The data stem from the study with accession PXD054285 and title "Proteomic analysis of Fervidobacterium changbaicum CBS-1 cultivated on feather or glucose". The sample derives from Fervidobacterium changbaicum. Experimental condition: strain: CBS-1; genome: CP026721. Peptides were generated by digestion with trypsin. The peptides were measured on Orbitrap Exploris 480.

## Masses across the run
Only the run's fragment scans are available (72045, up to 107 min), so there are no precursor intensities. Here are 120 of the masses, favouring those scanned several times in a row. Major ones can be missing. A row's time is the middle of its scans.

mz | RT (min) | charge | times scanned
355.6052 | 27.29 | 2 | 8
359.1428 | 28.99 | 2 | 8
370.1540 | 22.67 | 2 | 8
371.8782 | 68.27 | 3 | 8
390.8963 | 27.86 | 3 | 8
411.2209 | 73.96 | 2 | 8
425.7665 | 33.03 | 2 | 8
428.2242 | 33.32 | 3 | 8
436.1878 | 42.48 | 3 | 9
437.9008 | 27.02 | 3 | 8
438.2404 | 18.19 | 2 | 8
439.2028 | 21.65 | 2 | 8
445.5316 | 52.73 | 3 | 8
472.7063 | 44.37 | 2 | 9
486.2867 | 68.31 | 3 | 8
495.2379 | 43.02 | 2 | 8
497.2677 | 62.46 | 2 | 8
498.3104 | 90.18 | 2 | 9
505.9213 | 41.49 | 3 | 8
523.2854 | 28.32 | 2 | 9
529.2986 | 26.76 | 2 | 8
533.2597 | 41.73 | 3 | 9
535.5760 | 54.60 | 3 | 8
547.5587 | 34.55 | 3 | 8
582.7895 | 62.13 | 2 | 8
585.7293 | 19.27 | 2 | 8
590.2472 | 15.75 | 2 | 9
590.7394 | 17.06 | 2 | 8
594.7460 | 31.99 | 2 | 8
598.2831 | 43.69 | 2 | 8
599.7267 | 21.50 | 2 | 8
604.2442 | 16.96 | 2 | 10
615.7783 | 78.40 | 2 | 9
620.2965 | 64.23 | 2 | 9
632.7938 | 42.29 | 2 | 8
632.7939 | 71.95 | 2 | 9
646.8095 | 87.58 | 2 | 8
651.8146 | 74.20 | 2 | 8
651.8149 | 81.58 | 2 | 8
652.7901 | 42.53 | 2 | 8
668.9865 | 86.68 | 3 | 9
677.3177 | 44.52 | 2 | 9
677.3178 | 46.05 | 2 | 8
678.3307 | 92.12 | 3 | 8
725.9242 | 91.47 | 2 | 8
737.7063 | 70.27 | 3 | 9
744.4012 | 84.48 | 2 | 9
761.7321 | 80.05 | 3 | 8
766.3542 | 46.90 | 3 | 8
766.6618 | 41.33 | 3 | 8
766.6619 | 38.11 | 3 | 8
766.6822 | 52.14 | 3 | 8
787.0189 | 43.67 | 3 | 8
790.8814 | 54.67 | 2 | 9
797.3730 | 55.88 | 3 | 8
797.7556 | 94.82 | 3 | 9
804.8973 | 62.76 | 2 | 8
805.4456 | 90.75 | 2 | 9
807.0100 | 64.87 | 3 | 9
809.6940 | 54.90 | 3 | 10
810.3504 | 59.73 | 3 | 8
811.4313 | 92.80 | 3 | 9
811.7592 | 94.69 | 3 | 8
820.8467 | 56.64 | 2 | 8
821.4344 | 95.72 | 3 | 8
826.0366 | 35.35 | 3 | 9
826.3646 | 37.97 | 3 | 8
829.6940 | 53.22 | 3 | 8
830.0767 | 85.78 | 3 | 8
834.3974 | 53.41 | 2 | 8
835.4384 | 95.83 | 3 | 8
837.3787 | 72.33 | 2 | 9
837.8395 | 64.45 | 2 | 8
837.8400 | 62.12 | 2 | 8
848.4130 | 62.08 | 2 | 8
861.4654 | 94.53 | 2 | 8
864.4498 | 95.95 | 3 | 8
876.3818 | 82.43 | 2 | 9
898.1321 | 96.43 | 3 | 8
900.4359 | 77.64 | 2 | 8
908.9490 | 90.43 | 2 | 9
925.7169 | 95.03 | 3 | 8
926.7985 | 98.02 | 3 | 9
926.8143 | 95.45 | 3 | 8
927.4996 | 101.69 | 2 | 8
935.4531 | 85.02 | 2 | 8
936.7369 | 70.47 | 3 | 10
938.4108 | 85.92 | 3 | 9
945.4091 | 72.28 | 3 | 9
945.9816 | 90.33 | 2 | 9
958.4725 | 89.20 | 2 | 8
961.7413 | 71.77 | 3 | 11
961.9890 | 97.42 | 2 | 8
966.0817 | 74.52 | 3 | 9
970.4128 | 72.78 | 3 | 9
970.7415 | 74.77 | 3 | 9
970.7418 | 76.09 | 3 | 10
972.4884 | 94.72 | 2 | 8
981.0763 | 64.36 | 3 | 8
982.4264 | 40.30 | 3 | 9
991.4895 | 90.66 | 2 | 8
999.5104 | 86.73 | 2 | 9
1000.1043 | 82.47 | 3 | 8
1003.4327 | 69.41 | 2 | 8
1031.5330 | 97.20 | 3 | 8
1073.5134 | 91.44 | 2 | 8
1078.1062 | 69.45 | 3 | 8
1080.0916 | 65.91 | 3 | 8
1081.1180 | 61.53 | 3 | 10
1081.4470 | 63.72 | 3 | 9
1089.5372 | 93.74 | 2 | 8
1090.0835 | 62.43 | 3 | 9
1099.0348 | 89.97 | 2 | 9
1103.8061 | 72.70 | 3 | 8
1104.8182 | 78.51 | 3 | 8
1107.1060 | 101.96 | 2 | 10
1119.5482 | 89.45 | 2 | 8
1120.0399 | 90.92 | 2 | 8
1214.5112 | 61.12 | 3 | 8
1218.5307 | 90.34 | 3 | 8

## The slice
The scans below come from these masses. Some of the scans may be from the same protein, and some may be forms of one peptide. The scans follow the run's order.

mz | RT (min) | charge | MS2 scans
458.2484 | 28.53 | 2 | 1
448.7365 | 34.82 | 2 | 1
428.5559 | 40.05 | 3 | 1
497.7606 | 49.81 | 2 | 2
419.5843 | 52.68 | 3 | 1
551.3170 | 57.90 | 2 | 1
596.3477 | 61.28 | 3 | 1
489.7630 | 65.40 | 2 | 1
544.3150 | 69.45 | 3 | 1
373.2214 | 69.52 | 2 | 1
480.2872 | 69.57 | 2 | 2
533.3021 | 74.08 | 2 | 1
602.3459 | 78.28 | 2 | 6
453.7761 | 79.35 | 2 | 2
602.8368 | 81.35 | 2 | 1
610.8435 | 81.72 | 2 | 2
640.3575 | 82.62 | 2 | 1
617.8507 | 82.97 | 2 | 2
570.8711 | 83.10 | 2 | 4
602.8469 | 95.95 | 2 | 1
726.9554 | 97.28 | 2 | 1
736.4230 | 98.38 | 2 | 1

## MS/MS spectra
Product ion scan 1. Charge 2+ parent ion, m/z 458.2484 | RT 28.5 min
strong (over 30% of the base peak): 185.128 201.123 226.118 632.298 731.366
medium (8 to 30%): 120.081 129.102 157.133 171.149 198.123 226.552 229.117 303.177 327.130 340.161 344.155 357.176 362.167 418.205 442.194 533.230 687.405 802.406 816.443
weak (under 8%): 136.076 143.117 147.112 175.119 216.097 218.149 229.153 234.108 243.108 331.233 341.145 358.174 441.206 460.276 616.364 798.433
Explained peaks:
157.13  a2+
175.12  y1+
185.13  b2+
357.18  y6-H2O++
358.17  y3-NH3+
731.37  y6+
802.41  y7+
Hits:
1) LAIENEAR, tentative

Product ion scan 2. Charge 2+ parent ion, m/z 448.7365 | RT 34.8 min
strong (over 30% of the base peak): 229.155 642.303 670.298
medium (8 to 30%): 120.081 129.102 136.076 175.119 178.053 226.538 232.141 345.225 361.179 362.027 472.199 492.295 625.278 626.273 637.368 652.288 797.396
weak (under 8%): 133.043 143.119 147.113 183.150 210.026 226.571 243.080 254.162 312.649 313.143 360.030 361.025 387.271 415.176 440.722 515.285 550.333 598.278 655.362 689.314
Explained peaks:
133.04  imm. C(cam)
136.08  imm. Y
175.12  y1+
387.27  y3+
550.33  y4+
637.37  y5+
797.40  y6+
Hits:
1) VC(cam)SYLVR, firm

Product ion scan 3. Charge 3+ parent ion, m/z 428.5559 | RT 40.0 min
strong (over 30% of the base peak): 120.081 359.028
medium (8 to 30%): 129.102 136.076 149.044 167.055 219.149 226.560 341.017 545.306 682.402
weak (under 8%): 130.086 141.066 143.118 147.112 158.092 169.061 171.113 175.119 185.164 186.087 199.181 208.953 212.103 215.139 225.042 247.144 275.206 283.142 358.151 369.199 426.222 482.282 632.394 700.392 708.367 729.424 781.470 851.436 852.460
Explained peaks:
129.10  a2+
158.09  y1-NH3+
175.12  y1+
369.20  y3+
482.28  y4+
682.40  y6+
781.47  y7+
Hits:
1) VGDC(cam)AVSIIGHR, good

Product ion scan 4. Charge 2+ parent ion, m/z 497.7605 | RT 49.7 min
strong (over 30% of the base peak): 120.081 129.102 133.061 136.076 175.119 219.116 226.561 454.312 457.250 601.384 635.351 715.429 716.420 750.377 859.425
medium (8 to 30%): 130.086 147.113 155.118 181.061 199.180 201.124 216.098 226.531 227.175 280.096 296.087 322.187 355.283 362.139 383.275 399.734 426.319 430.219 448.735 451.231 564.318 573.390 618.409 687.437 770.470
Explained peaks:
120.08  imm. F
133.06  y1+
216.10  y2-CH4SO+
280.10  y2+
355.28  a3+
383.28  b3+
426.32  a4+
454.31  b4+
573.39  a5+
601.38  b5+
715.43  b6+
Hits:
1) RLLAFNM(ox)N, firm

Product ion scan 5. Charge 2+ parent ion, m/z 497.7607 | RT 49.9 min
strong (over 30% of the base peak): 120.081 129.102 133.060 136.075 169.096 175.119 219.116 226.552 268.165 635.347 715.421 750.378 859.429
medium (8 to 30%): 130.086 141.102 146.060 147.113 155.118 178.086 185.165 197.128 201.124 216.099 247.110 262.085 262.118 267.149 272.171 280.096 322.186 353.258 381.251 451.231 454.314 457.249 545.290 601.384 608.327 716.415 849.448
Same precursor as scan 4 and at about the same time. Recurring here: scan 4's b4+, b5+, b6+, y1+ and y2+.
Explained peaks:
120.08  imm. F
133.06  y1+
216.10  y2-CH4SO+
262.09  y2-H2O+
280.10  y2+
454.31  b4+
601.38  b5+
715.42  b6+
Hits:
1) RLLAFNM(ox)N, firm

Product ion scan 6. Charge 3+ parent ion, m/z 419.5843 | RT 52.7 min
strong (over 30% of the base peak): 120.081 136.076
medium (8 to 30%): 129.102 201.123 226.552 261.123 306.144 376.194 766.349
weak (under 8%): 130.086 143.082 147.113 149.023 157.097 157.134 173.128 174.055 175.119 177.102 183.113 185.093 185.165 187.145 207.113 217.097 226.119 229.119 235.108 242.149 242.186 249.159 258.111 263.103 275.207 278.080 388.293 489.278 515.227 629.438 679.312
Explained peaks:
129.10  y1-H2O+
130.09  y1-NH3+
147.11  y1+
157.10  a2+
185.09  b2+
275.21  y2+
388.29  y3+
515.23  b5+
629.44  y6+
Hits:
1) SPQMALGAIIKK, good

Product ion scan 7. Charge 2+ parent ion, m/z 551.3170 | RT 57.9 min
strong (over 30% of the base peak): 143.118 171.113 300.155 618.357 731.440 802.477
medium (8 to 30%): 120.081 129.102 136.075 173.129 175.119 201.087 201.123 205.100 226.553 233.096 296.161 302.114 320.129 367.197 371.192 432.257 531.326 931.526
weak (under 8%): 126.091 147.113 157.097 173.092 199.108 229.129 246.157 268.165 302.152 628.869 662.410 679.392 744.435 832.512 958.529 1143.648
Explained peaks:
143.12  a2+
171.11  b2+
173.09  internal EA-CO
173.13  internal IS-CO
175.12  y1+
201.09  internal EA
201.12  internal IS
229.13  y2-NH3+
246.16  y2+
300.16  b3+
371.19  b4+
432.26  y4+
531.33  y5+
618.36  y6+
731.44  y7+
802.48  y8+
931.53  y9+
Hits:
1) GLEAISVSVAR, firm

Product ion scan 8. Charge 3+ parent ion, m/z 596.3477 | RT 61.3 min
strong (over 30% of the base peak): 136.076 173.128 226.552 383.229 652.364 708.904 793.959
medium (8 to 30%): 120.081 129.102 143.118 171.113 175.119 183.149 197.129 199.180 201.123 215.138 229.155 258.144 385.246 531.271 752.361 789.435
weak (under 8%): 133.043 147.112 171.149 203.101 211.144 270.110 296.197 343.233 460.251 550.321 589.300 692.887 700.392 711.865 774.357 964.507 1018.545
Explained peaks:
120.08  imm. F
143.12  internal GI-CO
171.11  internal GI
173.13  a2+
175.12  y1+
201.12  b2+
258.14  b3+
550.32  y10++
652.36  y12++
700.39  y13-NH3++
708.90  y13++
793.96  y15++
Hits:
1) TVGIIGFGNIGREVAKR, good

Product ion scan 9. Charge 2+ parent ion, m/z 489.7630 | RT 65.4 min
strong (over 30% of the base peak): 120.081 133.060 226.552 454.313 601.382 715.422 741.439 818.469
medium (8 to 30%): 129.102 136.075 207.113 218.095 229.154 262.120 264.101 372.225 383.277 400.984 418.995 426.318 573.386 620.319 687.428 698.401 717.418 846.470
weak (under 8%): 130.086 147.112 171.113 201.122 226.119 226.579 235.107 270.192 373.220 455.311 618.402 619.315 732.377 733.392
Against scan 4, this peptide measures about 16.00 Da lighter. Shared peaks include scan 4's b3+, b4+, b5+, b6+ and y1+. Moved by the same mass: scan 4's y2+ to 264.10.
Explained peaks:
120.08  imm. F
133.06  y1+
262.12  internal FN
264.10  y2+
270.19  b2+
383.28  b3+
426.32  a4+
454.31  b4+
573.39  a5+
601.38  b5+
687.43  a6+
698.40  b6-NH3+
715.42  b6+
818.47  a7+
846.47  b7+
Hits:
1) RLLAFNMN, firm

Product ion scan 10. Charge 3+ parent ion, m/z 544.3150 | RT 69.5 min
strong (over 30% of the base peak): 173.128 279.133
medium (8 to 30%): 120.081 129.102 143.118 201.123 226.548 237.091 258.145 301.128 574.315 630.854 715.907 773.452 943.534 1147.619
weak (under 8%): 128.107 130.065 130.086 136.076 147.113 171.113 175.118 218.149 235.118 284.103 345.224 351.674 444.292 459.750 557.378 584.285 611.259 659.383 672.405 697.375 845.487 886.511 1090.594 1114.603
Compared with scan 8, this peptide measures about 156.10 Da lighter. The peaks in common include scan 8's b2+ and b3+. Shifted by that mass, divided by the ion's charge: that scan's y12++ to 574.32 (y11++ here), y13++ to 630.85 (y12++ here), y15++ to 715.91 (y14++ here).
Explained peaks:
120.08  imm. F
129.10  y1-H2O+
130.09  y1-NH3+
143.12  internal GI-CO
147.11  y1+
171.11  internal GI
173.13  a2+
201.12  b2+
218.15  y2+
258.15  b3+
574.32  y11++
630.85  y12++
659.38  y6+
715.91  y14++
886.51  y8+
943.53  y9+
1090.59  y10+
1147.62  y11+
Hits:
1) TVGIIGFGNIGREVAK, firm

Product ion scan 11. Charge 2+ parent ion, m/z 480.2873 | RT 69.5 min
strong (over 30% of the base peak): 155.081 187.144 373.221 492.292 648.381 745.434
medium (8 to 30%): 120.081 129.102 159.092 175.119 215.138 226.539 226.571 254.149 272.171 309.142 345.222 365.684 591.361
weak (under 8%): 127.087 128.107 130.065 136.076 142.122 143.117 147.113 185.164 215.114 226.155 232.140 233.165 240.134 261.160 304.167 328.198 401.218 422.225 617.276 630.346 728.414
Explained peaks:
120.08  imm. F
127.09  internal PG-CO
155.08  internal PG
175.12  y1+
187.14  a2+
215.11  y2-NH3+
215.14  b2+
232.14  y2+
233.17  internal FL-CO
254.15  internal PGV
261.16  internal FL
304.17  internal GVF
328.20  y3-NH3+
345.22  y3+
373.22  y7++
401.22  internal PGVF
492.29  y4+
591.36  y5+
648.38  y6+
728.41  y7-NH3+
745.43  y7+
Hits:
1) TLPGVFLGR, firm

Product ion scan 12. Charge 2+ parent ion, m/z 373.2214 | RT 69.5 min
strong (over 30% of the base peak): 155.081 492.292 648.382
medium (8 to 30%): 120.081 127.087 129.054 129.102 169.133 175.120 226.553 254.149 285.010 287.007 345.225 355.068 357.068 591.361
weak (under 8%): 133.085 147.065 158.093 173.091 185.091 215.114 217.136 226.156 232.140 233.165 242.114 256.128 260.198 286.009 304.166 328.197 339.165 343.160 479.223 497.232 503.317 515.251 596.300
Relative to scan 11, this peptide measures about 214.13 Da lighter. Shared peaks include scan 11's y1+, y2+, y3+, y4+, y5+ and y6+.
Explained peaks:
120.08  imm. F
127.09  a2+
155.08  b2+
158.09  y1-NH3+
175.12  y1+
215.11  y2-NH3+
226.16  a3+
232.14  y2+
254.15  b3+
304.17  internal GVF
328.20  y3-NH3+
345.23  y3+
492.29  y4+
591.36  y5+
648.38  y6+
Hits:
1) PGVFLGR, firm

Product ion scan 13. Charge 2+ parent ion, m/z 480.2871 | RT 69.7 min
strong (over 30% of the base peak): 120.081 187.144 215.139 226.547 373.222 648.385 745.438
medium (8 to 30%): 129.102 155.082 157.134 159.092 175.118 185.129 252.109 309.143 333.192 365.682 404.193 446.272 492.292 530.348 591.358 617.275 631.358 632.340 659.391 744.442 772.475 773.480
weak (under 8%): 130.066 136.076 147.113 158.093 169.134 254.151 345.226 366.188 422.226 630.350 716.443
Same precursor as scan 11 and at about the same time. The peaks in common include that scan's b2+, y1+, y3+, y4+, y5+, y6+, y7+ and y7++.
Explained peaks:
120.08  imm. F
155.08  internal PG
158.09  y1-NH3+
175.12  y1+
187.14  a2+
215.14  b2+
254.15  internal PGV
345.23  y3+
373.22  y7++
492.29  y4+
591.36  y5+
631.36  y6-NH3+
648.39  y6+
745.44  y7+
Hits:
1) TLPGVFLGR, firm

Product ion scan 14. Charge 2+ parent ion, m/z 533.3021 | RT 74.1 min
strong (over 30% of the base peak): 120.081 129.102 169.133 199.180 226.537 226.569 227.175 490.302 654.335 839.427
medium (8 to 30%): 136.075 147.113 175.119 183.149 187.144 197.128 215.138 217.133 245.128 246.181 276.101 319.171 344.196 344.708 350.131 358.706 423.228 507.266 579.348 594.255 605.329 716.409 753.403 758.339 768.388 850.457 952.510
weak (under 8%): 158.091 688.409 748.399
Explained peaks:
120.08  imm. F
129.10  y1-H2O+
136.08  imm. Y
147.11  y1+
199.18  a2+
217.13  internal PF-CO
227.18  b2+
245.13  internal PF
246.18  y2+
344.20  internal PFV
490.30  y4+
605.33  y5+
768.39  y6+
839.43  y7+
952.51  y8+
Hits:
1) ILAYDPFVK, firm

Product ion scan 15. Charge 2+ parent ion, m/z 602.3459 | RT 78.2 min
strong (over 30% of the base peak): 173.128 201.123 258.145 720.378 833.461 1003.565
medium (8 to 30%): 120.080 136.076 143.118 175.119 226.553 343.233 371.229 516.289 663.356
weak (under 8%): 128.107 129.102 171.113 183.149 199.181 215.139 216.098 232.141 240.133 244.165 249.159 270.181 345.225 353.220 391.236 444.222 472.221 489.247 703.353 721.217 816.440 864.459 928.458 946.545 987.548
Compared with scan 10, this peptide measures about 427.25 Da lighter. Shared peaks include scan 10's b2+ and b3+. Moved by the same mass: that scan's y6+ to 232.14 (y2+ here), y9+ to 516.29 (y5+ here), y10+ to 663.36 (y6+ here), y11+ to 720.38 (y7+ here).
Explained peaks:
120.08  imm. F
143.12  internal GI-CO
171.11  internal GI
173.13  a2+
175.12  y1+
201.12  b2+
232.14  y2+
240.13  b3-H2O+
258.15  b3+
270.18  internal VGI
343.23  a4+
345.23  y3+
353.22  b4-H2O+
371.23  b4+
516.29  y5+
663.36  y6+
703.35  y7-NH3+
720.38  y7+
816.44  y8-NH3+
833.46  y8+
946.55  y9+
1003.57  y10+
Hits:
1) TVGIIGFGNIGR, firm

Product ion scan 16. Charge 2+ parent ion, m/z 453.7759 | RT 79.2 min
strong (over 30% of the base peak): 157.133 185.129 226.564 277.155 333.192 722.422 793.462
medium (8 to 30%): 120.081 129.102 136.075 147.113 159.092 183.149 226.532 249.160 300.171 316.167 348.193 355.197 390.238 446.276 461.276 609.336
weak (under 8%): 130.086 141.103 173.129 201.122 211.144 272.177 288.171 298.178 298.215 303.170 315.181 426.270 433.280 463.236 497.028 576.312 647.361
Explained peaks:
129.10  y1-H2O+
130.09  y1-NH3+
136.08  imm. Y
147.11  y1+
157.13  a2+
159.09  imm. W
185.13  b2+
249.16  internal LY-CO
272.18  internal IW-CO
277.16  internal LY
298.22  b3+
300.17  internal IW
315.18  y2-H2O+
316.17  y2-NH3+
333.19  y2+
348.19  internal ALY
390.24  internal LYI
433.28  a4+
446.28  y3+
461.28  b4+
463.24  internal YIW
609.34  y4+
722.42  y5+
793.46  y6+
Hits:
1) LALYIWK, firm

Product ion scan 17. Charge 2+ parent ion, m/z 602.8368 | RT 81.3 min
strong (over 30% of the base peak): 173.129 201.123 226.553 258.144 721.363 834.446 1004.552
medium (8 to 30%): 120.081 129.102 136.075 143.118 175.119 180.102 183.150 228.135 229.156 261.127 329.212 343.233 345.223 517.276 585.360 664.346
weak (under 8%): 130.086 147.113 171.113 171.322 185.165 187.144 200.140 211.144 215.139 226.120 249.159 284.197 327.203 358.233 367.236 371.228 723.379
Relative to scan 15, the neutral mass is about 0.98 Da heavier. Shared peaks include scan 15's b2+, b3+, b4+, y1+ and y3+. Shifted by that mass: that scan's y5+ to 517.28, y6+ to 664.35, y7+ to 721.36, y8+ to 834.45, y10+ to 1004.55.
Explained peaks:
120.08  imm. F
143.12  internal GI-CO
171.11  internal GI
173.13  a2+
175.12  y1+
201.12  b2+
258.14  b3+
284.20  internal GII
343.23  a4+
345.22  y3+
371.23  b4+
517.28  y5+
664.35  y6+
721.36  y7+
834.45  y8+
1004.55  y10+
Hits:
1) TVGIIGFGN(deam)IGR, firm

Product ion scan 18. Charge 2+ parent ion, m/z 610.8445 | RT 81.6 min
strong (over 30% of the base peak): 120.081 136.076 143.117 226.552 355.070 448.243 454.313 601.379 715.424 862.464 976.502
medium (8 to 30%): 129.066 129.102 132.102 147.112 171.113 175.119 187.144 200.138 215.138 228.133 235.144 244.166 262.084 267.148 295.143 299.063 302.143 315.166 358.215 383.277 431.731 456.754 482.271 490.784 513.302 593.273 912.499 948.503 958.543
Compared with scan 5, the neutral mass is about 226.17 Da heavier. Recurring here: that scan's b4+, b5+ and b6+.
Explained peaks:
120.08  imm. F
132.10  y1+
358.22  b6++
383.28  b3+
431.73  b7++
454.31  b4+
601.38  b5+
715.42  b6+
862.46  b7+
912.50  b8-CH4SO+
948.50  a8+
976.50  b8+
Hits:
1) RLLAFNM(ox)NIL, firm

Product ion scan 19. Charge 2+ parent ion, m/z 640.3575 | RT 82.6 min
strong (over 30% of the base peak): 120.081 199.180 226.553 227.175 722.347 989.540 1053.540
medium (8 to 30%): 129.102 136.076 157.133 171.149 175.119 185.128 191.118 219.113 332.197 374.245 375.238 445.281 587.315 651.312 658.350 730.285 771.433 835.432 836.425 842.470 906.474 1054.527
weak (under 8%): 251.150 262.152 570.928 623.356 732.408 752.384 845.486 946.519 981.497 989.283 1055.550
Explained peaks:
120.08  imm. F
157.13  internal AL-CO
175.12  y1+
185.13  internal AL
191.12  internal FA-CO
199.18  a2+
219.11  internal FA
227.18  b2+
262.15  y2+
332.20  internal IFA
374.25  b3+
375.24  y3+
445.28  b4+
587.32  y5-CH4SO+
651.31  y5+
658.35  y6-CH4SO+
722.35  y6+
771.43  y7-CH4SO+
835.43  y7+
842.47  y8-CH4SO+
906.47  y8+
989.54  y9-CH4SO+
1053.54  y9+
Hits:
1) IIFALAEM(ox)ISR, firm

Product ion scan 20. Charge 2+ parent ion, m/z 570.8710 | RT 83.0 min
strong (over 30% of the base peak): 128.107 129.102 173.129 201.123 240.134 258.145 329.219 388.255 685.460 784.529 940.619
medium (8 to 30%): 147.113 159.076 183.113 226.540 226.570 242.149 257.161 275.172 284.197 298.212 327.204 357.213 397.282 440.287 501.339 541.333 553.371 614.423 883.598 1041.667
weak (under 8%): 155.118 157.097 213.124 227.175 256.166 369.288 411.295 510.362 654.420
Explained peaks:
129.10  y1-H2O+
147.11  y1+
240.13  b3-H2O+
242.15  internal ALG
258.15  b3+
284.20  internal IGI
298.21  internal IIA
329.22  a4+
357.21  b4+
388.26  y4+
397.28  internal IGII
411.30  internal IIAL
501.34  y5+
614.42  y6+
654.42  y7-NH3+
784.53  y8+
883.60  y9+
Hits:
1) SGLVIGIIALGK, tentative
2) SLGVIGIIALGK, speculative
The peaks leave doubt about the order of one residue pair.

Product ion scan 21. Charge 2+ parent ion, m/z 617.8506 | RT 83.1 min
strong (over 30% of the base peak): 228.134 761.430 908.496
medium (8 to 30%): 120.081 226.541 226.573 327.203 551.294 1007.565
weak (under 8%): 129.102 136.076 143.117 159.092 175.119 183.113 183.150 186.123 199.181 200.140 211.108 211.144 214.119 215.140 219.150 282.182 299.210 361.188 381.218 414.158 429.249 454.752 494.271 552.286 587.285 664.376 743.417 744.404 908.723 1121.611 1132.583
Explained peaks:
120.08  imm. F
136.08  imm. Y
175.12  y1+
183.15  internal PL-CO
186.12  internal NV-CO
200.14  a2+
211.11  b2-NH3+
211.14  internal PL
214.12  internal NV
228.13  b2+
299.21  a3+
327.20  b3+
361.19  internal NVF
381.22  y7++
454.75  y8++
494.27  y4+
551.29  y5+
664.38  y6+
744.40  y7-NH3+
761.43  y7+
908.50  y8+
1007.57  y9+
1121.61  y10+
Hits:
1) INVFPLGGYVR, firm

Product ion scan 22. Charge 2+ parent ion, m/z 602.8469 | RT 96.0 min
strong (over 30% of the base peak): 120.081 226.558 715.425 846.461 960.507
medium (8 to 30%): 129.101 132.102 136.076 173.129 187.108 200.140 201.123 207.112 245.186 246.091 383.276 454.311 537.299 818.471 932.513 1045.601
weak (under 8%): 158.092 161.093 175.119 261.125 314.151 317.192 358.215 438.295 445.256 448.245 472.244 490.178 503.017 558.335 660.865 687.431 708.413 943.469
Relative to scan 18, the neutral mass is about 16.00 Da lighter. The peaks in common include scan 18's b3+, b4+, b6+, b6++ and y1+. Shifted by that mass: that scan's b7+ to 846.46, b8+ to 960.51.
Explained peaks:
120.08  imm. F
132.10  y1+
245.19  y2+
246.09  internal NM
358.22  b6++
383.28  b3+
454.31  b4+
472.24  b8-NH3++
537.30  b9++
687.43  a6+
715.43  b6+
818.47  a7+
846.46  b7+
932.51  a8+
960.51  b8+
Hits:
1) RLLAFNMNIL, firm

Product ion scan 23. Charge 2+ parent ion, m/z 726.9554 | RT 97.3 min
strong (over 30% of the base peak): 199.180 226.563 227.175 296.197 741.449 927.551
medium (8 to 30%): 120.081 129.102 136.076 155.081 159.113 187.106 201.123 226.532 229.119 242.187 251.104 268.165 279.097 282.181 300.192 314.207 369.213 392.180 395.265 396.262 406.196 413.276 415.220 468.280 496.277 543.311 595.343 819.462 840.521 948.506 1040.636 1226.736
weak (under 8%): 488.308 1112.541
Explained peaks:
129.10  y1-H2O+
155.08  internal PG
159.11  internal SV-CO
187.11  internal SV
199.18  a2+
201.12  internal LS
227.18  b2+
229.12  internal EV
282.18  internal LSV-H2O
296.20  b3-H2O+
300.19  internal LSV
314.21  b3+
395.27  b4-H2O+
413.28  b4+
488.31  y4+
496.28  internal PGVLE
595.34  internal PGVLEV
741.45  y7+
840.52  y8+
927.55  y9+
1040.64  y10+
1226.74  y12+
Hits:
1) LLSVLSVPGVLEVK, firm

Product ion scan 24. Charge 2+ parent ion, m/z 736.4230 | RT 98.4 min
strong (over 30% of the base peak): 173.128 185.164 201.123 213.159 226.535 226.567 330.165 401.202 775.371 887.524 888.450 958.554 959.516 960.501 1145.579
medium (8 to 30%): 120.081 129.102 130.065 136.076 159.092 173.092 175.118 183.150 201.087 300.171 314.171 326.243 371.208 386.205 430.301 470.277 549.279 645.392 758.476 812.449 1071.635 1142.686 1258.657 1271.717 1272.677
Explained peaks:
129.10  y1-H2O+
173.13  a2+
201.12  b2+
314.17  internal LEA
330.17  b3+
386.21  internal LSQG
401.20  b4+
430.30  y4+
645.39  y6+
758.48  y7+
887.52  y8+
958.55  y9+
1071.64  y10+
1271.72  y12+
Hits:
1) SLEAIAELSQGLLK, firm

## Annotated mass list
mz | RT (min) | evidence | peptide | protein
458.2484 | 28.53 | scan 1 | LAIENEAR (only a guess) | Sensor domain-containing diguanylate cyclase (A0ABX5QTD3), if the peptide is right
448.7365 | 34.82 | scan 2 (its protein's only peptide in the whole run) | VC(cam)SYLVR | Crp/Fnr family transcriptional regulator (A0ABX5QS63) (rests on one peptide)
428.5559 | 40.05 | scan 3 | VGDC(cam)AVSIIGHR | Sensor domain-containing diguanylate cyclase (A0ABX5QTD3)
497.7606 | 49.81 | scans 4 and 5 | RLLAFNM(ox)N | 3-phosphoglycerate dehydrogenase (A0ABX5QQ32)
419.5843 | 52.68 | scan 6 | SPQMALGAIIKK | -
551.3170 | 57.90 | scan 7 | GLEAISVSVAR | PDZ domain-containing protein (A0ABX5QR94)
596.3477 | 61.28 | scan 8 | TVGIIGFGNIGREVAKR | 3-phosphoglycerate dehydrogenase (A0ABX5QQ32)
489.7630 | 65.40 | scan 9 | RLLAFNMN | 3-phosphoglycerate dehydrogenase (A0ABX5QQ32)
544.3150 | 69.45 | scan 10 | TVGIIGFGNIGREVAK | 3-phosphoglycerate dehydrogenase (A0ABX5QQ32)
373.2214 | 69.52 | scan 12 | PGVFLGR | PDZ domain-containing protein (A0ABX5QR94)
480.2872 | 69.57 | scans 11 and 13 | TLPGVFLGR | PDZ domain-containing protein (A0ABX5QR94)
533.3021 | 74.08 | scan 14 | ILAYDPFVK | 3-phosphoglycerate dehydrogenase (A0ABX5QQ32)
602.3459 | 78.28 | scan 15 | TVGIIGFGNIGR | 3-phosphoglycerate dehydrogenase (A0ABX5QQ32)
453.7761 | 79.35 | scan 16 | LALYIWK | PDZ domain-containing protein (A0ABX5QR94)
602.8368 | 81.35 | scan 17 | TVGIIGFGN(deam)IGR | 3-phosphoglycerate dehydrogenase (A0ABX5QQ32)
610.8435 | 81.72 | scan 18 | RLLAFNM(ox)NIL | 3-phosphoglycerate dehydrogenase (A0ABX5QQ32)
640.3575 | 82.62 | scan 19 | IIFALAEM(ox)ISR | PDZ domain-containing protein (A0ABX5QR94)
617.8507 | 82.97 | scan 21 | INVFPLGGYVR | PDZ domain-containing protein (A0ABX5QR94)
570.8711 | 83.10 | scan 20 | SGLVIGIIALGK (uncertain) | -
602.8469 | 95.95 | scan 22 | RLLAFNMNIL | 3-phosphoglycerate dehydrogenase (A0ABX5QQ32)
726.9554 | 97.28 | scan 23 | LLSVLSVPGVLEVK | PDZ domain-containing protein (A0ABX5QR94)
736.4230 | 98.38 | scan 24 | SLEAIAELSQGLLK | Sensor domain-containing diguanylate cyclase (A0ABX5QTD3)

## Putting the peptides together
- Scans 3 and 24: 2 peptides of Sensor domain-containing diguanylate cyclase (CBS1_06350, A0ABX5QTD3). These scans cover residues 216-229 and 446-457 of its 555 residues. Scan 1 may belong here too.
- Scans 4, 5, 8, 9, 10, 14, 15, 17, 18 and 22: 6 peptides of 3-phosphoglycerate dehydrogenase (CBS1_01055, A0ABX5QQ32). These scans cover residues 141-173 of its 302 residues.
- Scans 7, 11, 12, 13, 16, 19, 21 and 23: 7 peptides of PDZ domain-containing protein (CBS1_04015, A0ABX5QR94). These scans cover residues 59-69, 345-358, 366-376, 380-395 and 448-458 of its 495 residues.